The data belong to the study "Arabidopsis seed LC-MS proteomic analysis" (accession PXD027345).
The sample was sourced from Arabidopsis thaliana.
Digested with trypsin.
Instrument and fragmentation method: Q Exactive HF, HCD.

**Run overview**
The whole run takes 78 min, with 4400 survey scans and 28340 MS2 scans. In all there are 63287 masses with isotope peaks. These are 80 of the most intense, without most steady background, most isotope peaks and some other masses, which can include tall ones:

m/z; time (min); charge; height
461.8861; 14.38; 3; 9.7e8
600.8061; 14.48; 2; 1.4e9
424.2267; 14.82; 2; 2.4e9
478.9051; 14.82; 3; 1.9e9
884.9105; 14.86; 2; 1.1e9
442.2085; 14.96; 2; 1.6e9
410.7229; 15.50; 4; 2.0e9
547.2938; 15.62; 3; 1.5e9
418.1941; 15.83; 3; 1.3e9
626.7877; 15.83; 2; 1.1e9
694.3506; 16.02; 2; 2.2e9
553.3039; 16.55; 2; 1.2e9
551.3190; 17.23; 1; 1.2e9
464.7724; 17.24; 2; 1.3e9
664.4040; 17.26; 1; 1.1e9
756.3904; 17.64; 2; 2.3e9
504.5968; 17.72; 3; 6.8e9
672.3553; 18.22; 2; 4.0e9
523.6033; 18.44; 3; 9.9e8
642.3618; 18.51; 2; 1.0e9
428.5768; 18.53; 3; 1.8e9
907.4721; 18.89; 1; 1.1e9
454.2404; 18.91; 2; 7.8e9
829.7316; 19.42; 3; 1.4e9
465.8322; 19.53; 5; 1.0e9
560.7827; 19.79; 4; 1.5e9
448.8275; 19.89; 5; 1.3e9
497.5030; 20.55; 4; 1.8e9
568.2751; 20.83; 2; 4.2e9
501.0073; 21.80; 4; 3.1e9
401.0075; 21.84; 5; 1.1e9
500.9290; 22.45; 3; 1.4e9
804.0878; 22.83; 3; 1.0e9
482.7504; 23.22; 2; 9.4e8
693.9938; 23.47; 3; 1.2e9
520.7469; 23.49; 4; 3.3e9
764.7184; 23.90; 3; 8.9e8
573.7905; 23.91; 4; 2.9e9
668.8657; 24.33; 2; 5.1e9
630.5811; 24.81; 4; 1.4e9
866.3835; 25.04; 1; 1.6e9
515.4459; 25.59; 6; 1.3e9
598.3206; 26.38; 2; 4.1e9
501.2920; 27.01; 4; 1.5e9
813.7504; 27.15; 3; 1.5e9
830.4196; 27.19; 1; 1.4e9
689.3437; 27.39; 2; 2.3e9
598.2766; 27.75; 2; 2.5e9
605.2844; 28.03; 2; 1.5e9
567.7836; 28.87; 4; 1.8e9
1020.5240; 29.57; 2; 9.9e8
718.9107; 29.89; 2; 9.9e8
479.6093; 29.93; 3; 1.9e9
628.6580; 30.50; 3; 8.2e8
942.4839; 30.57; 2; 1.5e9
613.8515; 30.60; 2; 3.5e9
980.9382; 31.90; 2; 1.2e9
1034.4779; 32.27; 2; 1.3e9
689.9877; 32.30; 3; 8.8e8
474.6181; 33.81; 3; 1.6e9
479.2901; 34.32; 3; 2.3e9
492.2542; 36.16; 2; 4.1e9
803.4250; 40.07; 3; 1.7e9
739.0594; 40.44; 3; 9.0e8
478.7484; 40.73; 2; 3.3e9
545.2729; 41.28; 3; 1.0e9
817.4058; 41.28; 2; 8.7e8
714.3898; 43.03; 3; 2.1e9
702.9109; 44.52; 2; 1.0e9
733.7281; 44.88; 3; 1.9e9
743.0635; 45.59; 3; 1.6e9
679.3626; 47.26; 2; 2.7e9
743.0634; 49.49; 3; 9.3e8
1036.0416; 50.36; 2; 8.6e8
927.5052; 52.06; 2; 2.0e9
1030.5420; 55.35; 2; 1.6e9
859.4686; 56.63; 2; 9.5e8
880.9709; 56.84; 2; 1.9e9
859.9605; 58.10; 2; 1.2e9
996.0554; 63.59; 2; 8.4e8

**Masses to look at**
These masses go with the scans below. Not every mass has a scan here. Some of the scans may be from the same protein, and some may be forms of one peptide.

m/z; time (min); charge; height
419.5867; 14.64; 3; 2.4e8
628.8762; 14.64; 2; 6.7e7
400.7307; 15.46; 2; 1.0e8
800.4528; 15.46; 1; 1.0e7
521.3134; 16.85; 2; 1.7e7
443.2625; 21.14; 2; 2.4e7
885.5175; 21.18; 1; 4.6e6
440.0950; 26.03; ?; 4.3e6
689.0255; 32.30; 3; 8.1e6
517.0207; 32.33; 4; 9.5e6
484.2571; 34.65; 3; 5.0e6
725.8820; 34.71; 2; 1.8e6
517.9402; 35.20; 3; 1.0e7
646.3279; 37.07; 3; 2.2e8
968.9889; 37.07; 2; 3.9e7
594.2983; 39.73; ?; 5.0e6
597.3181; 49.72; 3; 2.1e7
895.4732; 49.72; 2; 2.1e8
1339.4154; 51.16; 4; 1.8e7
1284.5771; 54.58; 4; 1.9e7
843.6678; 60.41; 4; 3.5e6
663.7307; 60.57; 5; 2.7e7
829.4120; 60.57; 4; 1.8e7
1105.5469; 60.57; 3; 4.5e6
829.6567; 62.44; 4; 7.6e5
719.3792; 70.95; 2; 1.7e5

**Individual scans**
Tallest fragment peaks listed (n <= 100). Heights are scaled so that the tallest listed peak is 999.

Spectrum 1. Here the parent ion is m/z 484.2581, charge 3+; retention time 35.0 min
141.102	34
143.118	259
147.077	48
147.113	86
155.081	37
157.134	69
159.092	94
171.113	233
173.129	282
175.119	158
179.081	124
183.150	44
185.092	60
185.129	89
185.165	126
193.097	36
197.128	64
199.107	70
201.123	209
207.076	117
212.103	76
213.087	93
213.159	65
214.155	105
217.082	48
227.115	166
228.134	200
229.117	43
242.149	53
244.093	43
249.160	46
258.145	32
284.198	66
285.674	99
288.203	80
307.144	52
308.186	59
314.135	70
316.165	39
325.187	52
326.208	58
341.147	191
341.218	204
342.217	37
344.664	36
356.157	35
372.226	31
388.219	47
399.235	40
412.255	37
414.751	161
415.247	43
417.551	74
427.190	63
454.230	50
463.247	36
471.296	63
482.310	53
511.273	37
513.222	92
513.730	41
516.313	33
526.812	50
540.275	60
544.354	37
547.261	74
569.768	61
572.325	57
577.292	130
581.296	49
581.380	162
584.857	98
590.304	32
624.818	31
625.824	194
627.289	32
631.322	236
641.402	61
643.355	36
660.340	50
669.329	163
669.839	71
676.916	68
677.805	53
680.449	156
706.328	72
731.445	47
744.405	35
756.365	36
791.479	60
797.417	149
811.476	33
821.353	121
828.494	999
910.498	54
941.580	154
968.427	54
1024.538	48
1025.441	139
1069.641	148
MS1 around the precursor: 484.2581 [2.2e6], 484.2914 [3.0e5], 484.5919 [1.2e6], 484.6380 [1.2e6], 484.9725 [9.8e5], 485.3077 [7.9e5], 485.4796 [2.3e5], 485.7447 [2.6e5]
What it could be:
* ISPDQIKELAEHA (secure, 99%)
From: Vicilin-like seed storage protein At3g22640 (PAP85, Q9LUJ7)
Peak labels: 227.115 (y(2)), 356.157 (y(3)), 427.190 (y(4)), 540.275 (y(5)), 669.329 (y(6)), 797.417 (y(7)), 910.498 (y(8)), 577.292 (y(10) 2+), 625.824 (y(11) 2+), 417.551 (y(11) 3+), 201.123 (b(2)), 511.273 (y(9)-NH3 2+), 660.340 (y(12)-H2O 2+), 173.129 (a(2))

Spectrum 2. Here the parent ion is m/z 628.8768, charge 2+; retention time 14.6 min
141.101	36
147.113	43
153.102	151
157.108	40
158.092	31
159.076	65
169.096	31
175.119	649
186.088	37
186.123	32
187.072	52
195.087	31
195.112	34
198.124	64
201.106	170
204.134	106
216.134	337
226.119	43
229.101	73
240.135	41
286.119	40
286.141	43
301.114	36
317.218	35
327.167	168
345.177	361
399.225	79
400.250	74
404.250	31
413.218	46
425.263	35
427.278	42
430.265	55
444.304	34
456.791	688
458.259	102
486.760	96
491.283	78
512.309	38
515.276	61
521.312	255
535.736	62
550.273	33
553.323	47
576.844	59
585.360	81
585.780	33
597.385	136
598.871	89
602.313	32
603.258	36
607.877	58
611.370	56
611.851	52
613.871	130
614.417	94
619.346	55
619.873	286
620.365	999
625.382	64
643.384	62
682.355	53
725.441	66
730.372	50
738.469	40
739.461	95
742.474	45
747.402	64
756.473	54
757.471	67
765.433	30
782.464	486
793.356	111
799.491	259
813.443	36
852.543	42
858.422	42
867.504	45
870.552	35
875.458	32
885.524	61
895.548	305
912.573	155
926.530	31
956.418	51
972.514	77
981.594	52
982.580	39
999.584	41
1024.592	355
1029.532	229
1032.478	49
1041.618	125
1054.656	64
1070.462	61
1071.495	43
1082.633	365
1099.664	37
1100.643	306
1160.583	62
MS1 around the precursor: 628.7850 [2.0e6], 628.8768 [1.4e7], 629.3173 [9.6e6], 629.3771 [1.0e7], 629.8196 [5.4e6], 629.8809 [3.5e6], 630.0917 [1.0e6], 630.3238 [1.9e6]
What it could be:
* SKEIGQGIIRR (secure, 99%)
From: Vicilin-like seed storage protein At3g22640 (PAP85, Q9LUJ7)
Peak labels: 175.119 (y(1)), 444.304 (y(3)), 742.474 (y(6)), 799.491 (y(7)), 400.250 (y(7) 2+), 912.573 (y(8)), 456.791 (y(8) 2+), 1041.618 (y(9)), 521.312 (y(9) 2+), 585.360 (y(10) 2+), 216.134 (b(2)), 345.177 (b(3)), 458.259 (b(4)), 813.443 (b(8)), 926.530 (b(9)), 1082.633 (b(10)), 157.108 (y(1)-H2O), 158.092 (y(1)-NH3), 427.278 (y(3)-NH3), 597.385 (y(5)-NH3), 725.441 (y(6)-NH3), 782.464 (y(7)-NH3), 895.548 (y(8)-NH3), 1024.592 (y(9)-NH3), 512.309 (y(9)-H2O 2+), 576.844 (y(10)-NH3 2+), 198.124 (b(2)-H2O), 327.167 (b(3)-H2O), 682.355 (b(7)-H2O), 430.265 (a(4)), 619.873 (parent-H2O 2+), 620.365 (parent-NH3 2+), 186.088 (internal GQ)

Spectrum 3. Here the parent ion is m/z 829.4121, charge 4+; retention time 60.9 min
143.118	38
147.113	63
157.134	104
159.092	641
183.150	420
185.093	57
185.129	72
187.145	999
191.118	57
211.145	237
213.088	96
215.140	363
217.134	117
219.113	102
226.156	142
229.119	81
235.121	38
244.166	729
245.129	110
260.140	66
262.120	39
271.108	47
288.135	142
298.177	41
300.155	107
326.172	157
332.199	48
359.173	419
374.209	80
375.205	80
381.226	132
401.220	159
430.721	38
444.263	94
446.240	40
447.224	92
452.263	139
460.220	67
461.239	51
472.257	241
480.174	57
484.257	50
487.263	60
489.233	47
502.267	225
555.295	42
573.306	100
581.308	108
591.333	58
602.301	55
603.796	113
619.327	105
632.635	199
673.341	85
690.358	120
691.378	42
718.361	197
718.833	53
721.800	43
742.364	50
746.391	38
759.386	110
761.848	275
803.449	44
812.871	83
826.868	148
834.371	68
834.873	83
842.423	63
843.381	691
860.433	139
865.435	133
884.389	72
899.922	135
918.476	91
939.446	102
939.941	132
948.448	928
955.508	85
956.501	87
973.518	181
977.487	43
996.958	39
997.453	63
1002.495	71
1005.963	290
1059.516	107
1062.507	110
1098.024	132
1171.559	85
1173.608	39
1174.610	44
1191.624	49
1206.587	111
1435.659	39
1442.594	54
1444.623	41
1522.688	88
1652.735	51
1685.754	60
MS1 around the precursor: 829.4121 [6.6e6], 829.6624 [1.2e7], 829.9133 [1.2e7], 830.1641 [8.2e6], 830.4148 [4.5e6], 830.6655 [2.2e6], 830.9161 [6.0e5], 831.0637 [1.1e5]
What it could be:
* TLWTPFNLFAIDPIYSNDFGHFHEAHPK (secure, 99%)
From: Vicilin-like seed storage protein At3g22640 (PAP85, Q9LUJ7)
Peak labels: 147.113 (y(1)), 244.166 (y(2)), 381.226 (y(3)), 191.118 (y(3) 2+), 452.263 (y(4)), 581.308 (y(5)), 718.361 (y(6)), 865.435 (y(7)), 1002.495 (y(8)), 1059.516 (y(9)), 1206.587 (y(10)), 603.796 (y(10) 2+), 1435.659 (y(12)), 1522.688 (y(13)), 761.848 (y(13) 2+), 1685.754 (y(14)), 843.381 (y(14) 2+), 899.922 (y(15) 2+), 948.448 (y(16) 2+), 632.635 (y(16) 3+), 1005.963 (y(17) 2+), 1062.507 (y(18) 2+), 1098.024 (y(19) 2+), 1171.559 (y(20) 2+), 215.140 (b(2)), 401.220 (b(3)), 502.267 (b(4)), 746.391 (b(6)), 860.433 (b(7)), 973.518 (b(8)), 1191.624 (b(10)), 226.156 (y(2)-H2O), 834.371 (y(14)-H2O 2+), 834.873 (y(14)-NH3 2+), 939.446 (y(16)-H2O 2+), 939.941 (y(16)-NH3 2+), 996.958 (y(17)-H2O 2+), 997.453 (y(17)-NH3 2+), 484.257 (b(4)-H2O), 842.423 (b(7)-H2O), 955.508 (b(8)-H2O), 1173.608 (b(10)-H2O), 187.145 (a(2)), 157.134 (internal AI-CO), 183.150 (internal PI-CO), 185.093 (internal DP-CO), 185.129 (internal AI), 211.145 (internal PI), 213.088 (internal DP), 217.134 (internal PF-CO), 219.113 (internal FA), 229.119 (internal ID), 235.121 (internal HP), 245.129 (internal PF), 260.140 (internal WT-CO), 262.120 (internal FN), 288.135 (internal WT), 300.155 (internal AID), 326.172 (internal IDP), 332.199 (internal LFA), 359.173 (internal PFN), 374.209 (internal PIY), 375.205 (internal FNL), 446.240 (internal NLFA), 447.224 (internal FAID), 460.220 (internal TPFN), 461.239 (internal PIYS), 472.257 (internal PFNL), 480.174 (internal YSND), 489.233 (internal DPIY), 619.327 (internal PFNLF), 159.092 (W immonium), 1174.610 (b(10)-H2O isotope)

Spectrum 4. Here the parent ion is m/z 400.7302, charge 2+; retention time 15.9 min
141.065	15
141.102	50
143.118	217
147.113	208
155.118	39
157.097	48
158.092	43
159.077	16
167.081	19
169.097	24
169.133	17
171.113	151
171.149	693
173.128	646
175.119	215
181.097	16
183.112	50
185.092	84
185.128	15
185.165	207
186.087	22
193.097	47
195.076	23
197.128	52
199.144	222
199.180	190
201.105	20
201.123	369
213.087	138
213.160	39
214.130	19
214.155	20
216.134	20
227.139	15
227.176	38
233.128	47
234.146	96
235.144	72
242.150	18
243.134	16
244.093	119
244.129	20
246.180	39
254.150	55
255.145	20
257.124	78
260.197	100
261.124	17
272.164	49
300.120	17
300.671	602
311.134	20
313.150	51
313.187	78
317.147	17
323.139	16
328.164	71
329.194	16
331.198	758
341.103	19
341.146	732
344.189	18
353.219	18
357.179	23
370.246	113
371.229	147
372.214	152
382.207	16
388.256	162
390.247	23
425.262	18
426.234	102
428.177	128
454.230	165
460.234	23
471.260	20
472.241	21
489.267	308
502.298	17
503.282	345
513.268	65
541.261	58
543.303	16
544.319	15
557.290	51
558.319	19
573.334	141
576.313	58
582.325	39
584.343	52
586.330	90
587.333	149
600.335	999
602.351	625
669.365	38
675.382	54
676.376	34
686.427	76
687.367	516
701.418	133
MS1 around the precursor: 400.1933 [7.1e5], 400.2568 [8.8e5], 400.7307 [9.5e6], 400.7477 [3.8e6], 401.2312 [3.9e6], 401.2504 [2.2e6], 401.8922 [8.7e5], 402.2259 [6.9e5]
Relative to scan 1, this peptide measures about 650.31 Da lighter. The peaks in common include that scan's b(2). Shifted by that mass, divided by the ion's charge: scan 1's y(7) to 147.113 (y(1) here), y(8) to 260.197 (y(2) here), y(11) 2+ to 300.671 (y(5) 2+ here).
What it could be:
* ISPDQIK (secure, 99%)
From: Vicilin-like seed storage protein At3g22640 (PAP85, Q9LUJ7)
Peak labels: 147.113 (y(1)), 260.197 (y(2)), 388.256 (y(3)), 503.282 (y(4)), 600.335 (y(5)), 300.671 (y(5) 2+), 687.367 (y(6)), 344.189 (y(6) 2+), 201.123 (b(2)), 541.261 (b(5)), 370.246 (y(3)-H2O), 371.229 (y(3)-NH3), 582.325 (y(5)-H2O), 183.112 (b(2)-H2O), 173.128 (a(2)), 513.268 (a(5)), 300.120 (internal SPD), 341.146 (internal PDQ), 357.179 (internal DQI), 428.177 (internal SPDQ), 454.230 (internal PDQI)

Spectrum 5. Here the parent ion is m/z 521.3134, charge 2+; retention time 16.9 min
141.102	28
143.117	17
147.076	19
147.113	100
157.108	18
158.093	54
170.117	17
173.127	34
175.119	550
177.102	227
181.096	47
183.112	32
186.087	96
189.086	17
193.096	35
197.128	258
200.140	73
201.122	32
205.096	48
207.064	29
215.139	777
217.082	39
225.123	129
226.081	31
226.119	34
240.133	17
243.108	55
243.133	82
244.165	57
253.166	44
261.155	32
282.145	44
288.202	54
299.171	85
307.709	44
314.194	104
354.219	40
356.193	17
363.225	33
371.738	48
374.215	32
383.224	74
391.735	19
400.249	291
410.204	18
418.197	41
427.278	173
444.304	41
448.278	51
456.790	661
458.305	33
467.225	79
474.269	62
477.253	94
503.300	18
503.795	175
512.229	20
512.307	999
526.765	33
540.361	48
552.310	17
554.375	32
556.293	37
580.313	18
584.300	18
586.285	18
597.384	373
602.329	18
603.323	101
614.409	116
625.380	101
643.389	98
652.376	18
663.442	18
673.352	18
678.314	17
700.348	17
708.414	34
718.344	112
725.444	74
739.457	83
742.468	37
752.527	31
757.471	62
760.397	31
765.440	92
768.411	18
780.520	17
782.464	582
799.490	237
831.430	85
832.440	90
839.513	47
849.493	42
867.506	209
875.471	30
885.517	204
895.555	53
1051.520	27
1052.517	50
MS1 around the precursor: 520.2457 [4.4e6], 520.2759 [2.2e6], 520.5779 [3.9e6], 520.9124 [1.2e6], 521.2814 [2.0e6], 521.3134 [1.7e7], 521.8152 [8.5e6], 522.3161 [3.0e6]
Against scan 2, this peptide measures about 215.13 Da lighter. The peaks in common include scan 2's y(1), y(3), y(6), y(7), y(7) 2+ and y(8) 2+. Moved by the same mass: that scan's b(4) to 243.133 (b(2) here), b(10) to 867.506 (b(8) here).
What it could be:
* EIGQGIIRR (secure, 99%)
From: Vicilin-like seed storage protein At3g22640 (PAP85, Q9LUJ7)
Peak labels: 175.119 (y(1)), 444.304 (y(3)), 614.409 (y(5)), 307.709 (y(5) 2+), 742.468 (y(6)), 371.738 (y(6) 2+), 799.490 (y(7)), 400.249 (y(7) 2+), 456.790 (y(8) 2+), 243.133 (b(2)), 867.506 (b(8)), 157.108 (y(1)-H2O), 158.093 (y(1)-NH3), 314.194 (y(2)-NH3), 427.278 (y(3)-NH3), 540.361 (y(4)-NH3), 597.384 (y(5)-NH3), 725.444 (y(6)-NH3), 363.225 (y(6)-NH3 2+), 782.464 (y(7)-NH3), 391.735 (y(7)-NH3 2+), 895.555 (y(8)-NH3), 448.278 (y(8)-NH3 2+), 225.123 (b(2)-H2O), 282.145 (b(3)-H2O), 410.204 (b(4)-H2O), 467.225 (b(5)-H2O), 580.313 (b(6)-H2O), 849.493 (b(8)-H2O), 215.139 (a(2)), 839.513 (a(8)), 512.307 (parent-H2O 2+), 186.087 (internal GQ), 243.108 (internal GQG), 299.171 (internal IGQ), 356.193 (internal IGQG)
Likely interfering peptide: GFSSEGYIDGKNER [z=3] - 205.096 (b(2)), 603.323 (y(5)), 718.344 (y(6)), 831.430 (y(7)), 1051.520 (y(9))

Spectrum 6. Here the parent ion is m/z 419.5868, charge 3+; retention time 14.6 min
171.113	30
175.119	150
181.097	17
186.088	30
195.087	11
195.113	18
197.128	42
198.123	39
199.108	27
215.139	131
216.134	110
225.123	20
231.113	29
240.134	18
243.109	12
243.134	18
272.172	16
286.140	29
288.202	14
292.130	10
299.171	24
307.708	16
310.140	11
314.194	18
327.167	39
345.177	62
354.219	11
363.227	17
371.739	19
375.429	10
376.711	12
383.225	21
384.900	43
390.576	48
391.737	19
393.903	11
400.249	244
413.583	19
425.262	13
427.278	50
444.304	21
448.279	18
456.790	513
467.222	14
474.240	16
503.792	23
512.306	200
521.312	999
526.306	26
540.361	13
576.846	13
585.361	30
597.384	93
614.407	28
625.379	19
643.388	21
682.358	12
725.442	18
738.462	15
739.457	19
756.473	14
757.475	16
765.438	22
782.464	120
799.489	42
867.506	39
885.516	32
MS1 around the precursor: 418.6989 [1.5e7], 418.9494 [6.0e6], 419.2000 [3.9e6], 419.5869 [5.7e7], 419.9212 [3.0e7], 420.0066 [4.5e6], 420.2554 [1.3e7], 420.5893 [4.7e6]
Same neutral mass as scan 2, in a different charge state and at about the same time. The peaks in common include that scan's b(3), y(1), y(3), y(7), y(7) 2+, y(8) 2+, y(9) 2+ and y(10) 2+.
What it could be:
* SKEIGQGIIRR (secure, 99%)
From: Vicilin-like seed storage protein At3g22640 (PAP85, Q9LUJ7)
Peak labels: 175.119 (y(1)), 444.304 (y(3)), 614.407 (y(5)), 307.708 (y(5) 2+), 371.739 (y(6) 2+), 799.489 (y(7)), 400.249 (y(7) 2+), 456.790 (y(8) 2+), 521.312 (y(9) 2+), 585.361 (y(10) 2+), 390.576 (y(10) 3+), 216.134 (b(2)), 345.177 (b(3)), 314.194 (y(2)-NH3), 427.278 (y(3)-NH3), 540.361 (y(4)-NH3), 597.384 (y(5)-NH3), 725.442 (y(6)-NH3), 363.227 (y(6)-NH3 2+), 782.464 (y(7)-NH3), 391.737 (y(7)-NH3 2+), 448.279 (y(8)-NH3 2+), 512.306 (y(9)-H2O 2+), 576.846 (y(10)-NH3 2+), 198.123 (b(2)-H2O), 199.108 (b(2)-NH3), 327.167 (b(3)-H2O), 682.358 (b(7)-H2O), 413.583 (parent-H2O 3+), 171.113 (internal IG), 186.088 (internal GQ), 215.139 (internal EI-CO), 225.123 (internal EI-H2O), 243.109 (internal GQG), 243.134 (internal EI), 299.171 (internal IGQ)

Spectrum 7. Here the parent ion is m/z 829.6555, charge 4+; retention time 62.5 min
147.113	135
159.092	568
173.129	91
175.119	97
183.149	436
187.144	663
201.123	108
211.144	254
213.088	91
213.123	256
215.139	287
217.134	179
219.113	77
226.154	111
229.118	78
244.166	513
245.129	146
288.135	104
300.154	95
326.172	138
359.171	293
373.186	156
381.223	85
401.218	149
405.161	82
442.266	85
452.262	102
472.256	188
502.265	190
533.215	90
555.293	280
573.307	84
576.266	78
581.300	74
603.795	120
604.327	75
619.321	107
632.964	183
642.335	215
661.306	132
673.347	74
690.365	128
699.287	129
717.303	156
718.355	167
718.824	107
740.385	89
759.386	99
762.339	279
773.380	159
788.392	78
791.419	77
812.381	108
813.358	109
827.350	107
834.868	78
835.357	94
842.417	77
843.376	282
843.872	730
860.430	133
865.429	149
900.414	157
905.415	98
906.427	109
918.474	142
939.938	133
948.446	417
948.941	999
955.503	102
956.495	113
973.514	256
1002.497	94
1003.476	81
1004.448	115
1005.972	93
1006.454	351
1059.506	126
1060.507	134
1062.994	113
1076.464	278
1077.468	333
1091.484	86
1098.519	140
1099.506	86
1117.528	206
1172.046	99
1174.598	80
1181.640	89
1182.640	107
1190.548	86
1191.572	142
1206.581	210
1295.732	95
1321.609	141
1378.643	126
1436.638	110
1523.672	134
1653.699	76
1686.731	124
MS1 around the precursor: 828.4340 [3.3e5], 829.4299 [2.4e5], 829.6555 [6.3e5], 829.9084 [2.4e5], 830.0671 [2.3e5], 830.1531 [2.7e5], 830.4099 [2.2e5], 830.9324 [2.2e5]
Compared with scan 3, this peptide measures about 0.97 Da heavier. Recurring here: scan 3's y(4), y(5), y(6), y(7), y(8), y(9), y(10) and y(10) 2+. Moved by the same mass, divided by the ion's charge: scan 3's y(12) to 1436.638, y(13) to 1523.672, y(13) 2+ to 762.339, y(14) to 1686.731, y(14) 2+ to 843.872.
What it could be:
* TLWTPFNLFAIDPIYSN(deam)DFGHFHEAHPK (secure, 99%)
From: Vicilin-like seed storage protein At3g22640 (PAP85, Q9LUJ7)
Peak labels: 147.113 (y(1)), 244.166 (y(2)), 381.223 (y(3)), 452.262 (y(4)), 581.300 (y(5)), 718.355 (y(6)), 865.429 (y(7)), 1002.497 (y(8)), 1059.506 (y(9)), 1206.581 (y(10)), 603.795 (y(10) 2+), 1321.609 (y(11)), 661.306 (y(11) 2+), 1436.638 (y(12)), 718.824 (y(12) 2+), 1523.672 (y(13)), 762.339 (y(13) 2+), 1686.731 (y(14)), 843.872 (y(14) 2+), 900.414 (y(15) 2+), 948.941 (y(16) 2+), 632.964 (y(16) 3+), 1006.454 (y(17) 2+), 1062.994 (y(18) 2+), 1098.519 (y(19) 2+), 1172.046 (y(20) 2+), 906.427 (y(23) 3+), 215.139 (b(2)), 401.218 (b(3)), 502.265 (b(4)), 860.430 (b(7)), 973.514 (b(8)), 226.154 (y(2)-H2O), 834.868 (y(14)-H2O 2+), 835.357 (y(14)-NH3 2+), 939.938 (y(16)-H2O 2+), 842.417 (b(7)-H2O), 955.503 (b(8)-H2O), 956.495 (b(8)-NH3), 1174.598 (b(10)-NH3), 187.144 (a(2)), 183.149 (internal PI-CO), 201.123 (internal ID-CO), 211.144 (internal PI), 213.088 (internal DP), 217.134 (internal PF-CO), 219.113 (internal FA), 229.118 (internal ID), 245.129 (internal PF), 288.135 (internal WT), 300.154 (internal AID), 326.172 (internal IDP), 359.171 (internal PFN), 472.256 (internal PFNL), 576.266 (internal PIYSN(deam)), 619.321 (internal PFNLF), 690.365 (internal PFNLFA), 159.092 (W immonium), 1060.507 (y(9) isotope)

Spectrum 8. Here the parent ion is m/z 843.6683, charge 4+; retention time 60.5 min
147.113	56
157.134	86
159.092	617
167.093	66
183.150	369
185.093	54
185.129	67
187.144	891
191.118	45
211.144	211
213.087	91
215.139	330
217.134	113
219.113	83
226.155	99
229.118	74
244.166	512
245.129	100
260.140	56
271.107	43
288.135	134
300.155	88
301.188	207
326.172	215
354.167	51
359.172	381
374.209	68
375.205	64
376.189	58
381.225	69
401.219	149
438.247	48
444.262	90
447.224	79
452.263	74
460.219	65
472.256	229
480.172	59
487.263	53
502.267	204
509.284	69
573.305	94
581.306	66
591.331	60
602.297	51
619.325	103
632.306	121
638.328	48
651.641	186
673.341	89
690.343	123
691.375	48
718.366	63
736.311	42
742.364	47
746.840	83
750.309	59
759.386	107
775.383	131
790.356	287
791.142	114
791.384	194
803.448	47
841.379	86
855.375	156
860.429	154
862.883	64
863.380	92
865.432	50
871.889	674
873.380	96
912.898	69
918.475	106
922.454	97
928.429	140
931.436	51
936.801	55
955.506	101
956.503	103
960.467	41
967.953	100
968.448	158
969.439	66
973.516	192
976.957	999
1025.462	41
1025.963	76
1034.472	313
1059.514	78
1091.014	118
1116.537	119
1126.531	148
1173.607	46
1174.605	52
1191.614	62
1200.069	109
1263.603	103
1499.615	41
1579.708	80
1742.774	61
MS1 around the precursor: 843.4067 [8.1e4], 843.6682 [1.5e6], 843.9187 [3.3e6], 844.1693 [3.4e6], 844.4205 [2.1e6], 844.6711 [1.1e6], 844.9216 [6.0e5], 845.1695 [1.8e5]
What it could be:
* TLWTPFNLFAIDPIYSNDFGHFHEAH(cam)PK (outside chance, 35%)
* TLWTPFNLFAIDPIYSNDFGHFH(cam)EAHPK (outside chance, 20%)
* TLWTPFNLFAIDPIYSNDFGH(cam)FHEAHPK (outside chance, 10%)
* TLWTPFNLFAIDPIYSNDFGHFHE(cam)AHPK (outside chance, 5%)
The doubt is over which residue is modified.
From: Vicilin-like seed storage protein At3g22640 (PAP85, Q9LUJ7), if the peptide is right
Peak labels, assuming the first: 147.113 (y(1)), 244.166 (y(2)), 438.247 (y(3)), 509.284 (y(4)), 638.328 (y(5)), 775.383 (y(6)), 922.454 (y(7)), 1059.514 (y(8)), 1116.537 (y(9)), 1263.603 (y(10)), 632.306 (y(10) 2+), 460.219 (y(11) 3+), 746.840 (y(12) 2+), 1579.708 (y(13)), 790.356 (y(13) 2+), 1742.774 (y(14)), 871.889 (y(14) 2+), 928.429 (y(15) 2+), 976.957 (y(16) 2+), 651.641 (y(16) 3+), 1034.472 (y(17) 2+), 1091.014 (y(18) 2+), 1126.531 (y(19) 2+), 1200.069 (y(20) 2+), 215.139 (b(2)), 401.219 (b(3)), 502.267 (b(4)), 860.429 (b(7)), 973.516 (b(8)), 1191.614 (b(10)), 226.155 (y(2)-H2O), 862.883 (y(14)-H2O 2+), 863.380 (y(14)-NH3 2+), 967.953 (y(16)-H2O 2+), 968.448 (y(16)-NH3 2+), 1025.462 (y(17)-H2O 2+), 1025.963 (y(17)-NH3 2+), 581.306 (b(5)-H2O), 955.506 (b(8)-H2O), 1173.607 (b(10)-H2O), 1174.605 (b(10)-NH3), 187.144 (a(2)), 157.134 (internal AI-CO), 183.150 (internal PI-CO), 185.093 (internal DP-CO), 185.129 (internal AI), 191.118 (internal FA-CO), 211.144 (internal PI), 213.087 (internal DP), 217.134 (internal PF-CO), 219.113 (internal FA), 229.118 (internal ID), 245.129 (internal PF), 260.140 (internal WT-CO), 288.135 (internal WT), 300.155 (internal AID), 326.172 (internal IDP), 359.172 (internal PFN), 374.209 (internal PIY), 375.205 (internal FNL), 447.224 (internal FAID), 472.256 (internal PFNL), 480.172 (internal YSND), 619.325 (internal PFNLF), 159.092 (W immonium), 956.503 (b(8)-H2O isotope)

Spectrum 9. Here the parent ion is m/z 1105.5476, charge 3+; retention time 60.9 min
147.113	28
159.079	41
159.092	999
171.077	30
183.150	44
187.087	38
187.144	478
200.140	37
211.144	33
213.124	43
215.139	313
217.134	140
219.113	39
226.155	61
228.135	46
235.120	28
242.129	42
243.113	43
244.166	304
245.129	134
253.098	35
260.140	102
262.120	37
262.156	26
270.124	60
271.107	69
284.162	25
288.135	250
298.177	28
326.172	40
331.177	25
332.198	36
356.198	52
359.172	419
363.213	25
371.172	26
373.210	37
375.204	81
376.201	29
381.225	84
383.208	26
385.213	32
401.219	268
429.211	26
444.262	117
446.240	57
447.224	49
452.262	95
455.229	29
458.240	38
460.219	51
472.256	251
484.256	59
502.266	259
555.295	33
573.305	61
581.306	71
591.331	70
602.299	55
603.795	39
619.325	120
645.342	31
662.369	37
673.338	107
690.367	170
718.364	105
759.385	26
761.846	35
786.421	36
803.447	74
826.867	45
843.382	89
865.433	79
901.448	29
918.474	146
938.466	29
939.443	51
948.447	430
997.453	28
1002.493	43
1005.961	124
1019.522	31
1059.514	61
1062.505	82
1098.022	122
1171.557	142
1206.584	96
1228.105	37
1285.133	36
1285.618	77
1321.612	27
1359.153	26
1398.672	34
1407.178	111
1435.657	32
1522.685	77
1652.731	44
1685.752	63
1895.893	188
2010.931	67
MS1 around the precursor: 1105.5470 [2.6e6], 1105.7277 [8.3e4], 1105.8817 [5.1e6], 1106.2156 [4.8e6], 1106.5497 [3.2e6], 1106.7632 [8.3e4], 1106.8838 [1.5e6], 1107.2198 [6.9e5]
The same neutral mass as scan 3, in a different charge state and at about the same time. Recurring here: that scan's y(13) 2+, y(14), y(14) 2+, y(16) 2+, y(17) 2+, y(18) 2+, y(19) 2+ and y(20) 2+.
What it could be:
* TLWTPFNLFAIDPIYSNDFGHFHEAHPK (secure, 99%)
From: Vicilin-like seed storage protein At3g22640 (PAP85, Q9LUJ7)
Peak labels: 147.113 (y(1)), 244.166 (y(2)), 381.225 (y(3)), 452.262 (y(4)), 581.306 (y(5)), 718.364 (y(6)), 865.433 (y(7)), 1002.493 (y(8)), 1059.514 (y(9)), 1206.584 (y(10)), 603.795 (y(10) 2+), 1321.612 (y(11)), 1435.657 (y(12)), 1522.685 (y(13)), 761.846 (y(13) 2+), 1685.752 (y(14)), 843.382 (y(14) 2+), 1895.893 (y(16)), 948.447 (y(16) 2+), 2010.931 (y(17)), 1005.961 (y(17) 2+), 1062.505 (y(18) 2+), 1098.022 (y(19) 2+), 1171.557 (y(20) 2+), 1228.105 (y(21) 2+), 1407.178 (y(24) 2+), 215.139 (b(2)), 401.219 (b(3)), 502.266 (b(4)), 226.155 (y(2)-H2O), 363.213 (y(3)-H2O), 939.443 (y(16)-H2O 2+), 997.453 (y(17)-NH3 2+), 1398.672 (y(24)-NH3 2+), 383.208 (b(3)-H2O), 484.256 (b(4)-H2O), 1359.153 (b(23)-NH3 2+), 187.144 (a(2)), 183.150 (internal PI-CO), 200.140 (internal NL-CO), 211.144 (internal PI), 217.134 (internal PF-CO), 219.113 (internal FA), 228.135 (internal NL), 235.120 (internal HP), 245.129 (internal PF), 260.140 (internal WT-CO), 262.120 (internal FN), 270.124 (internal WT-H2O), 288.135 (internal WT), 326.172 (internal IDP), 332.198 (internal LFA), 359.172 (internal PFN), 375.204 (internal FNL), 446.240 (internal NLFA), 447.224 (internal FAID), 460.219 (internal TPFN), 472.256 (internal PFNL), 619.325 (internal PFNLF), 690.367 (internal PFNLFA), 159.092 (W immonium)

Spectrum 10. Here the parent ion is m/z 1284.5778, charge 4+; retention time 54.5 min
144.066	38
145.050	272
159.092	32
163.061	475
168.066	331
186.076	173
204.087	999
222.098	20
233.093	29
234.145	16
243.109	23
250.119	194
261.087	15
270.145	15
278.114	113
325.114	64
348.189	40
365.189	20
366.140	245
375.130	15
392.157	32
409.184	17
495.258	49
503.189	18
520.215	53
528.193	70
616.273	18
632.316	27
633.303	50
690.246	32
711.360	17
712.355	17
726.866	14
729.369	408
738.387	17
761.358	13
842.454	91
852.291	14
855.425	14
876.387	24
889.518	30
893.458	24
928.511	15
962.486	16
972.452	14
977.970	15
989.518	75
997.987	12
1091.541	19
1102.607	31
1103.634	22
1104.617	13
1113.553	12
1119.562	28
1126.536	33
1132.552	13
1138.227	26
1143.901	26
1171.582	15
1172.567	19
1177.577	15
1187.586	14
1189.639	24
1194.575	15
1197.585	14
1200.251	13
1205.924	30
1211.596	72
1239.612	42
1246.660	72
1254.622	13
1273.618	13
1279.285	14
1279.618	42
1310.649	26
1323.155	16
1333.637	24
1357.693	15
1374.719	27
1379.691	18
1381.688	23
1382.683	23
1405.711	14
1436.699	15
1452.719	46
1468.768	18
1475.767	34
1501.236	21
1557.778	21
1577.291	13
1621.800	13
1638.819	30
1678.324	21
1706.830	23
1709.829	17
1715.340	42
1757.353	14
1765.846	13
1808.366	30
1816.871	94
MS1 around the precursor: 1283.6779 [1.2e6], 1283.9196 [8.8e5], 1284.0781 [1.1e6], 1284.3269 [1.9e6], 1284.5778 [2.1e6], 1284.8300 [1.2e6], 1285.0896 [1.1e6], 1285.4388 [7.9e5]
What it could be:
* NYNQLQDLHIAAAWAN(HexNAc6Hex3)MTQGSLFLPHFNSK isolated at M+1 (probable, 90%)
From: Vicilin-like seed storage protein At3g22640 (PAP85, Q9LUJ7)
Peak labels: 234.145 (y(2)), 348.189 (y(3)), 495.258 (y(4)), 632.316 (y(5)), 729.369 (y(6)), 365.189 (y(6) 2+), 842.454 (y(7)), 989.518 (y(8)), 1102.607 (y(9)), 1189.639 (y(10)), 1246.660 (y(11)), 1374.719 (y(12)), 1475.767 (y(13)), 738.387 (y(13) 2+), 278.114 (b(2)), 392.157 (b(3)), 520.215 (b(4)), 633.303 (b(5)), 761.358 (b(6)), 876.387 (b(7)), 1126.536 (b(9)), 1239.612 (b(10)), 1310.649 (b(11)), 1381.688 (b(12)), 1452.719 (b(13)), 726.866 (b(13) 2+), 1638.819 (b(14)), 1709.829 (b(15)), 855.425 (b(15) 2+), 977.970 (b(17) 2+), 711.360 (y(6)-H2O), 1357.693 (y(12)-NH3), 261.087 (b(2)-NH3), 375.130 (b(3)-NH3), 503.189 (b(4)-NH3), 616.273 (b(5)-NH3), 972.452 (b(8)-NH3), 250.119 (a(2)), 144.066 (oxonium HexNAc fragment), 168.066 (oxonium HexNAc-2H2O), 186.076 (oxonium HexNAc-H2O), 204.087 (oxonium HexNAc), 366.140 (oxonium HexHexNAc), 528.193 (oxonium Hex2HexNAc), 1143.901 (Y0 3+), 1211.596 (Y1 3+), 1279.285 (Y2 3+), 1715.340 (Y0 2+), 1816.871 (Y1 2+), 243.109 (internal NQ), 159.092 (W immonium), 1279.618 (Y2 3+ isotope), 1382.683 (b(12) isotope)

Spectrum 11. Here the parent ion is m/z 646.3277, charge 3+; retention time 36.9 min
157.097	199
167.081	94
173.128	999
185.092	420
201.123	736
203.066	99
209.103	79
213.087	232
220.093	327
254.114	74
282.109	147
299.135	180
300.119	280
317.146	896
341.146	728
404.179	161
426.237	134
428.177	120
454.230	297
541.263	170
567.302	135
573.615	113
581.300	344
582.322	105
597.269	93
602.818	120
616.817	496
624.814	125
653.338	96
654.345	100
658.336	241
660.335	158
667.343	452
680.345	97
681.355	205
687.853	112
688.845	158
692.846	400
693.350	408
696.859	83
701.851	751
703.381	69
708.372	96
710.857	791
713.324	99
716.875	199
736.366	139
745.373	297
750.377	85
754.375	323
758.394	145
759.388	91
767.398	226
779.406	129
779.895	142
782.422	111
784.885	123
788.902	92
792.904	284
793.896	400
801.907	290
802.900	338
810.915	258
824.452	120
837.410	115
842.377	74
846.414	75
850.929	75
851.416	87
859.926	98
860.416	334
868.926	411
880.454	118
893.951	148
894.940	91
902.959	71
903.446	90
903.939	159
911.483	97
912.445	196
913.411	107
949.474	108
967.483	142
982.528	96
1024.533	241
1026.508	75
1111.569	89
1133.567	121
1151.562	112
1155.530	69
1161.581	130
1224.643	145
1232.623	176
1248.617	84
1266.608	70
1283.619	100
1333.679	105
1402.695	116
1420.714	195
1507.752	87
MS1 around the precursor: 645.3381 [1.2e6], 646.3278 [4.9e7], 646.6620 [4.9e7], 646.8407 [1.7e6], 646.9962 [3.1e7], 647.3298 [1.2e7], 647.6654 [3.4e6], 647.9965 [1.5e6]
Compared with scan 1, this peptide measures about 486.21 Da heavier. The peaks in common include scan 1's b(2). Shifted by that mass, divided by the ion's charge: scan 1's y(2) to 713.324 (y(7) here), y(4) to 913.411 (y(9) here), y(6) to 1155.530 (y(11) here), y(7) to 1283.619 (y(12) here), y(11) 2+ to 868.926 (y(16) 2+ here).
What it could be:
* ISPDQIKELAEHATSPSN (secure, 99%)
From: Vicilin-like seed storage protein At3g22640 (PAP85, Q9LUJ7)
Peak labels: 220.093 (y(2)), 317.146 (y(3)), 404.179 (y(4)), 713.324 (y(7)), 913.411 (y(9)), 1155.530 (y(11)), 1283.619 (y(12)), 868.926 (y(16) 2+), 912.445 (y(17) 2+), 201.123 (b(2)), 541.263 (b(5)), 654.345 (b(6)), 911.483 (b(8)), 1224.643 (b(11)), 681.355 (b(12) 2+), 716.875 (b(13) 2+), 767.398 (b(14) 2+), 810.915 (b(15) 2+), 902.959 (b(17) 2+), 203.066 (y(2)-NH3), 299.135 (y(3)-H2O), 300.119 (y(3)-NH3), 1266.608 (y(12)-NH3), 1507.752 (y(14)-NH3), 754.375 (y(14)-NH3 2+), 859.926 (y(16)-H2O 2+), 860.416 (y(16)-NH3 2+), 903.446 (y(17)-H2O 2+), 903.939 (y(17)-NH3 2+), 758.394 (b(14)-H2O 2+), 801.907 (b(15)-H2O 2+), 850.929 (b(16)-NH3 2+), 893.951 (b(17)-H2O 2+), 173.128 (a(2)), 341.146 (internal PDQ), 428.177 (internal SPDQ), 454.230 (internal PDQI), 582.322 (internal PDQIK)

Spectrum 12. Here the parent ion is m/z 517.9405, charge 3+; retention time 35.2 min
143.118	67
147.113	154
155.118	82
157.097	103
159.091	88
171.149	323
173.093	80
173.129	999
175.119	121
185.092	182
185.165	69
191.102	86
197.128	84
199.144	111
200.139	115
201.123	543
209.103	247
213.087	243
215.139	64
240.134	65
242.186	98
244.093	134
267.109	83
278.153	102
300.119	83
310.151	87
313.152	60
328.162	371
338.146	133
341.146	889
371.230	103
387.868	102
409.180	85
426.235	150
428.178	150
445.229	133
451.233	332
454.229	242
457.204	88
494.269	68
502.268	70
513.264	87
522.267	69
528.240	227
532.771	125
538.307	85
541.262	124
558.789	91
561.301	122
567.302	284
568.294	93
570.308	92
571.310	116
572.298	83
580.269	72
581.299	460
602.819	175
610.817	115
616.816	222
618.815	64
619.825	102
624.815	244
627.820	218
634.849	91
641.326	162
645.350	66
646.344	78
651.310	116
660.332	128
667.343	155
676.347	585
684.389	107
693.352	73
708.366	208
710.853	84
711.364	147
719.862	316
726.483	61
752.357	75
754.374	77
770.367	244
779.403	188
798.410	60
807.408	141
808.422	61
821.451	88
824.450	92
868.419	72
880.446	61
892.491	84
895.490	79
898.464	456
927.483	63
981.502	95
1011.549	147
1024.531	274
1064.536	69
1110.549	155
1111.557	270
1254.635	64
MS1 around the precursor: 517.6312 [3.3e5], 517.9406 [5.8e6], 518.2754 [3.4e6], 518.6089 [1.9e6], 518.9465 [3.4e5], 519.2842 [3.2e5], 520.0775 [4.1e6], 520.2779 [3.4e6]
Compared with scan 1, this peptide measures about 101.05 Da heavier. Shared peaks include that scan's b(2). Moved by the same mass: scan 1's y(2) to 328.162 (y(3) here), y(3) to 457.204 (y(4) here), y(4) to 528.240 (y(5) here), y(5) to 641.326 (y(6) here), y(6) to 770.367 (y(7) here).
What it could be:
* ISPDQIKELAEHAT (secure, 99%)
From: Vicilin-like seed storage protein At3g22640 (PAP85, Q9LUJ7)
Peak labels: 191.102 (y(2)), 328.162 (y(3)), 457.204 (y(4)), 528.240 (y(5)), 641.326 (y(6)), 770.367 (y(7)), 898.464 (y(8)), 1011.549 (y(9)), 570.308 (y(10) 2+), 1254.635 (y(11)), 627.820 (y(11) 2+), 676.347 (y(12) 2+), 451.233 (y(12) 3+), 719.862 (y(13) 2+), 201.123 (b(2)), 541.262 (b(5)), 173.093 (y(2)-H2O), 310.151 (y(3)-H2O), 752.357 (y(7)-H2O), 880.446 (y(8)-H2O), 561.301 (y(10)-H2O 2+), 618.815 (y(11)-H2O 2+), 667.343 (y(12)-H2O 2+), 710.853 (y(13)-H2O 2+), 708.366 (b(13)-NH3 2+), 173.129 (a(2)), 513.264 (a(5)), 300.119 (internal SPD), 338.146 (internal AEH), 341.146 (internal PDQ), 371.230 (internal IKE), 409.180 (internal AEHA), 428.178 (internal SPDQ), 454.229 (internal PDQI), 711.364 (internal PDQIKE)

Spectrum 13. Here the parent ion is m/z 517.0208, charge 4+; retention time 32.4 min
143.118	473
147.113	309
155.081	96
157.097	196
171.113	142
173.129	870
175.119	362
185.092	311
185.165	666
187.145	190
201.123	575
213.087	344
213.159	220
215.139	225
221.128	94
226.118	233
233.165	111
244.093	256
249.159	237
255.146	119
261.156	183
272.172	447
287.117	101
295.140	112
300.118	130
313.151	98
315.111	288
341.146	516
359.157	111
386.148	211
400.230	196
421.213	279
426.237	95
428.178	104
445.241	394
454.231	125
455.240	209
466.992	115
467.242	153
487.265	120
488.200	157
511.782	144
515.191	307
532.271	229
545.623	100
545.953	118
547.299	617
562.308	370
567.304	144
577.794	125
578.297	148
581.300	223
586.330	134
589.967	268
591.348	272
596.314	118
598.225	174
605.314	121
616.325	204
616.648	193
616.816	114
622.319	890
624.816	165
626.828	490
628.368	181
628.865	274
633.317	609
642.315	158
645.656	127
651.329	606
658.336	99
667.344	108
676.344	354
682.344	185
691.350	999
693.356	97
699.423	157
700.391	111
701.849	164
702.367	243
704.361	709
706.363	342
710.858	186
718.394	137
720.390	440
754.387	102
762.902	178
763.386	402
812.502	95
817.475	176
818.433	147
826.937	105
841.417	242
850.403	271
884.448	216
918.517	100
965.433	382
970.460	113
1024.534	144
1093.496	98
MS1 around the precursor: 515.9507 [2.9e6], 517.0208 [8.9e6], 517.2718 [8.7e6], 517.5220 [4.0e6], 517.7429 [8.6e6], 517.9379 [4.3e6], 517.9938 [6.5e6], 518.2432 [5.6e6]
Relative to scan 11, the neutral mass is about 128.09 Da heavier. The peaks in common include scan 11's b(2). Shifted by that mass: that scan's y(3) to 445.241 (y(4) here), y(4) to 532.271 (y(5) here), y(7) to 841.417 (y(8) here).
What it could be:
* ISPDQIKELAEHATSPSNK (secure, 99%)
From: Vicilin-like seed storage protein At3g22640 (PAP85, Q9LUJ7)
Peak labels: 147.113 (y(1)), 261.156 (y(2)), 445.241 (y(4)), 532.271 (y(5)), 633.317 (y(6)), 704.361 (y(7)), 841.417 (y(8)), 421.213 (y(8) 2+), 970.460 (y(9)), 577.794 (y(11) 2+), 642.315 (y(12) 2+), 706.363 (y(13) 2+), 762.902 (y(14) 2+), 826.937 (y(15) 2+), 884.448 (y(16) 2+), 589.967 (y(16) 3+), 622.319 (y(17) 3+), 466.992 (y(17) 4+), 651.329 (y(18) 3+), 201.123 (b(2)), 754.387 (y(14)-NH3 2+), 173.129 (a(2)), 300.118 (internal SPD), 341.146 (internal PDQ), 428.178 (internal SPDQ), 454.231 (internal PDQI), 467.242 (y(17) 4+ isotope), 578.297 (y(11) 2+ isotope)
Likely interfering peptide: VIPGC(cam)AETFQDSSEFQPR [z=4] - 175.119 (y(1)), 213.159 (b(2)), 272.172 (y(2)), 400.230 (y(3)), 547.299 (y(4)), 676.344 (y(5)), 850.403 (y(7)), 965.433 (y(8)), 1093.496 (y(9))

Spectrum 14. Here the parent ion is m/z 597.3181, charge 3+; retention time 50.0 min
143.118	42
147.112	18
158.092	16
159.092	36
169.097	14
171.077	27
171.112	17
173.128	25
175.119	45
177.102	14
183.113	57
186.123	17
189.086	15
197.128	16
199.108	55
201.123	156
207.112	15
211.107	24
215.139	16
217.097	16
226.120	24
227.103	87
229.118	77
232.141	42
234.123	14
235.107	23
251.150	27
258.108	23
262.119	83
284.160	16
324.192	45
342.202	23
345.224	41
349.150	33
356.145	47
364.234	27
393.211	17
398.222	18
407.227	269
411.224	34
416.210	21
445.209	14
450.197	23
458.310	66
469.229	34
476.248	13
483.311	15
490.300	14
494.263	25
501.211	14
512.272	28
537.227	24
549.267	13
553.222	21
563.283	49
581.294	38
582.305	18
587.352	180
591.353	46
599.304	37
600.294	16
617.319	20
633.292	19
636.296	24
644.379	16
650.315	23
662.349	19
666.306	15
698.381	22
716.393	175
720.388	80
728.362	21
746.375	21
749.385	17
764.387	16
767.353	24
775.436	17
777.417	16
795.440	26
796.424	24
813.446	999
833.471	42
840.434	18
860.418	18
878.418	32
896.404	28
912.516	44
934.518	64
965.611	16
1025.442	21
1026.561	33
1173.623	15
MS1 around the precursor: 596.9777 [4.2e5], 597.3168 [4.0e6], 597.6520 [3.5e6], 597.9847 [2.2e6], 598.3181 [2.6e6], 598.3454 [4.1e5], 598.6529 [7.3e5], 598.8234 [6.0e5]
What it could be:
* EVLSTSFNVPEELLGR (secure, 99%)
From: Vicilin-like seed storage protein At3g22640 (PAP85, Q9LUJ7)
Peak labels: 175.119 (y(1)), 232.141 (y(2)), 345.224 (y(3)), 458.310 (y(4)), 587.352 (y(5)), 716.393 (y(6)), 813.446 (y(7)), 407.227 (y(7) 2+), 912.516 (y(8)), 1026.561 (y(9)), 1173.623 (y(10)), 229.118 (b(2)), 342.202 (b(3)), 617.319 (b(6)), 764.387 (b(7)), 878.418 (b(8)), 158.092 (y(1)-NH3), 698.381 (y(6)-H2O), 795.440 (y(7)-H2O), 796.424 (y(7)-NH3), 398.222 (y(7)-H2O 2+), 211.107 (b(2)-H2O), 324.192 (b(3)-H2O), 411.224 (b(4)-H2O), 512.272 (b(5)-H2O), 599.304 (b(6)-H2O), 746.375 (b(7)-H2O), 860.418 (b(8)-H2O), 201.123 (a(2)), 143.118 (internal LG-CO), 171.077 (internal ST-H2O), 171.112 (internal LG), 189.086 (internal ST), 197.128 (internal VP), 199.108 (internal PE-CO), 207.112 (internal SF-CO), 217.097 (internal SF-H2O), 227.103 (internal PE), 234.123 (internal FN-CO), 235.107 (internal SF), 262.119 (internal FN), 349.150 (internal SFN), 356.145 (internal PEE), 450.197 (internal TSFN), 469.229 (internal PEEL)

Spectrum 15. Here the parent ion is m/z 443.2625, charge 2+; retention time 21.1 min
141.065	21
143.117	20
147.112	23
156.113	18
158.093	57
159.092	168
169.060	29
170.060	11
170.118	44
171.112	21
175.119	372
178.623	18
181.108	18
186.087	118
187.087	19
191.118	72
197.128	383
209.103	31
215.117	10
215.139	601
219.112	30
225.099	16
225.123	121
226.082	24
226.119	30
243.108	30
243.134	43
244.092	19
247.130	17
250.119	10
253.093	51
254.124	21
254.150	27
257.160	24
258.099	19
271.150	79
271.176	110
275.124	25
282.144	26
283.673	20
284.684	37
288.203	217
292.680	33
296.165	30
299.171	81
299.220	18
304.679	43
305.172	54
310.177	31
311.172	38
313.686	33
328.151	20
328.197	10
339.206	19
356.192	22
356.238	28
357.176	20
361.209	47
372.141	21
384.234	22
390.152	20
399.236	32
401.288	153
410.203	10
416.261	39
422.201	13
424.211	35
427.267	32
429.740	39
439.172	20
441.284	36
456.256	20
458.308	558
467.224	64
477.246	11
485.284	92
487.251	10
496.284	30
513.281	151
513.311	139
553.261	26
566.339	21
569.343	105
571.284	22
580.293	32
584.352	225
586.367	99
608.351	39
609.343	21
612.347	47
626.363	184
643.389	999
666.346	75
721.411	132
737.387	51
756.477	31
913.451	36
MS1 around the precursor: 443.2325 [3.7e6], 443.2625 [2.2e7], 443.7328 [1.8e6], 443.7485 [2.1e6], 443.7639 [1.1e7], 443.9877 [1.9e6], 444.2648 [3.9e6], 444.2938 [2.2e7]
Compared with scan 5, this peptide measures about 156.10 Da lighter. The peaks in common include that scan's b(2) and y(1). Shifted by that mass: scan 5's y(3) to 288.203 (y(2) here), y(5) to 458.308 (y(4) here), y(6) to 586.367 (y(5) here), y(7) to 643.389 (y(6) here).
What it could be:
* EIGQGIIR (secure, 99%)
From: Vicilin-like seed storage protein At3g22640 (PAP85, Q9LUJ7)
Peak labels: 175.119 (y(1)), 288.203 (y(2)), 401.288 (y(3)), 458.308 (y(4)), 586.367 (y(5)), 643.389 (y(6)), 756.477 (y(7)), 243.134 (b(2)), 158.093 (y(1)-NH3), 271.176 (y(2)-NH3), 441.284 (y(4)-NH3), 569.343 (y(5)-NH3), 626.363 (y(6)-NH3), 313.686 (y(6)-NH3 2+), 225.123 (b(2)-H2O), 282.144 (b(3)-H2O), 410.203 (b(4)-H2O), 467.224 (b(5)-H2O), 215.139 (a(2)), 143.117 (internal IG-CO), 171.112 (internal IG), 186.087 (internal GQ), 243.108 (internal GQG), 299.171 (internal IGQ), 356.192 (internal IGQG)

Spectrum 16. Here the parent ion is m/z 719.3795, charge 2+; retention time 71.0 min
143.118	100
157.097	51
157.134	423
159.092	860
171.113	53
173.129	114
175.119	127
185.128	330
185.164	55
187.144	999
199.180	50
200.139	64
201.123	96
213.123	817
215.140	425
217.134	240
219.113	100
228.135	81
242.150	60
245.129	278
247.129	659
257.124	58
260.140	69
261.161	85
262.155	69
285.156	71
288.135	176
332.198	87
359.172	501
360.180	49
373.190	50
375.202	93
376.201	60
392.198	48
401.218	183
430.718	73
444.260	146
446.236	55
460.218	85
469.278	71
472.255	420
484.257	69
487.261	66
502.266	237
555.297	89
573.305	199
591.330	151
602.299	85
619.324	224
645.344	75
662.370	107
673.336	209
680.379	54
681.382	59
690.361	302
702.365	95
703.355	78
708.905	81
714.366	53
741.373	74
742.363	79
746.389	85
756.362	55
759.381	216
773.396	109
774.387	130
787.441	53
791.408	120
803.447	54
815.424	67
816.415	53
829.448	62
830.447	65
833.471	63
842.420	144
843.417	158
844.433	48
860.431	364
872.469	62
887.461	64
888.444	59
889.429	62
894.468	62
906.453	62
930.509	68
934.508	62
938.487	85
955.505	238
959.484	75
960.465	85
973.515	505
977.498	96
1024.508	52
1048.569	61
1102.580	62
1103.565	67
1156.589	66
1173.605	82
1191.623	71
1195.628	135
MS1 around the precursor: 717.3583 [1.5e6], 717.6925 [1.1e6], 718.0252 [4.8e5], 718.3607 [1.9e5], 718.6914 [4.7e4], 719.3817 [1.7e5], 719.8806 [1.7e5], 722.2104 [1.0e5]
Relative to scan 3, this peptide measures about 1876.87 Da lighter. The peaks in common include scan 3's b(2), b(3), b(4), b(6), b(7), b(8) and b(10).
What it could be:
* TLWTPFNLFAID (secure, 99%)
From: Vicilin-like seed storage protein At3g22640 (PAP85, Q9LUJ7)
Peak labels: 247.129 (y(2)), 215.140 (b(2)), 401.218 (b(3)), 502.266 (b(4)), 746.389 (b(6)), 860.431 (b(7)), 973.515 (b(8)), 1191.623 (b(10)), 484.257 (b(4)-H2O), 842.420 (b(7)-H2O), 955.505 (b(8)-H2O), 1102.580 (b(9)-H2O), 1103.565 (b(9)-NH3), 1173.605 (b(10)-H2O), 187.144 (a(2)), 332.198 (internal LFA), 359.172 (internal PFN), 375.202 (internal FNL), 460.218 (internal TPFN), 472.255 (internal PFNL), 619.324 (internal PFNLF), 690.361 (internal PFNLFA), 159.092 (W immonium)

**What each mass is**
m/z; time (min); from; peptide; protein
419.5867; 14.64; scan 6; SKEIGQGIIRR; PAP85
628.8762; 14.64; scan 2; SKEIGQGIIRR; PAP85
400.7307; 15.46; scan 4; ISPDQIK; PAP85
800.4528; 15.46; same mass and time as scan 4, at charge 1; ISPDQIK; PAP85
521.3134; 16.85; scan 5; EIGQGIIRR; PAP85
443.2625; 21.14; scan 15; EIGQGIIR; PAP85
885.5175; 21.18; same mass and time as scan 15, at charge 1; EIGQGIIR; PAP85
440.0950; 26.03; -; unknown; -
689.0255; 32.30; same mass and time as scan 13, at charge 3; ISPDQIKELAEHATSPSNK; PAP85
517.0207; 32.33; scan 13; ISPDQIKELAEHATSPSNK; PAP85
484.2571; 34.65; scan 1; ISPDQIKELAEHA; PAP85
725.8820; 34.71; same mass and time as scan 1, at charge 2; ISPDQIKELAEHA; PAP85
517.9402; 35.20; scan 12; ISPDQIKELAEHAT; PAP85
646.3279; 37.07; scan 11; ISPDQIKELAEHATSPSN; PAP85
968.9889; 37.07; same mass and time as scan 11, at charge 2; ISPDQIKELAEHATSPSN; PAP85
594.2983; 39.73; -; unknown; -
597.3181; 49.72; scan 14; EVLSTSFNVPEELLGR; PAP85
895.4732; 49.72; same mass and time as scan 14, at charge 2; EVLSTSFNVPEELLGR; PAP85
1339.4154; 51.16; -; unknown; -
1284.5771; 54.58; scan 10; NYNQLQDLHIAAAWAN(HexNAc6Hex3)MTQGSLFLPHFNSK isolated at M+1; PAP85
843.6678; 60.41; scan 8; TLWTPFNLFAIDPIYSNDFGHFHEAH(cam)PK (only a guess); PAP85, if the peptide is right
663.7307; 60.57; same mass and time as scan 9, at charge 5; TLWTPFNLFAIDPIYSNDFGHFHEAHPK; PAP85
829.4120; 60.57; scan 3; TLWTPFNLFAIDPIYSNDFGHFHEAHPK; PAP85
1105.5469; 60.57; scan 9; TLWTPFNLFAIDPIYSNDFGHFHEAHPK; PAP85
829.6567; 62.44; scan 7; TLWTPFNLFAIDPIYSN(deam)DFGHFHEAHPK; PAP85
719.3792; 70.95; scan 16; TLWTPFNLFAID; PAP85

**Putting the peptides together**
- Scans 1, 2, 3, 4, 5, 6, 7, 9, 10, 11, 12, 13, 14, 15 and 16: 12 peptides of Vicilin-like seed storage protein At3g22640 (PAP85, Q9LUJ7). These scans cover residues 209-224, 229-258 and 273-330 of its 486 residues. Scan 8 may belong here too.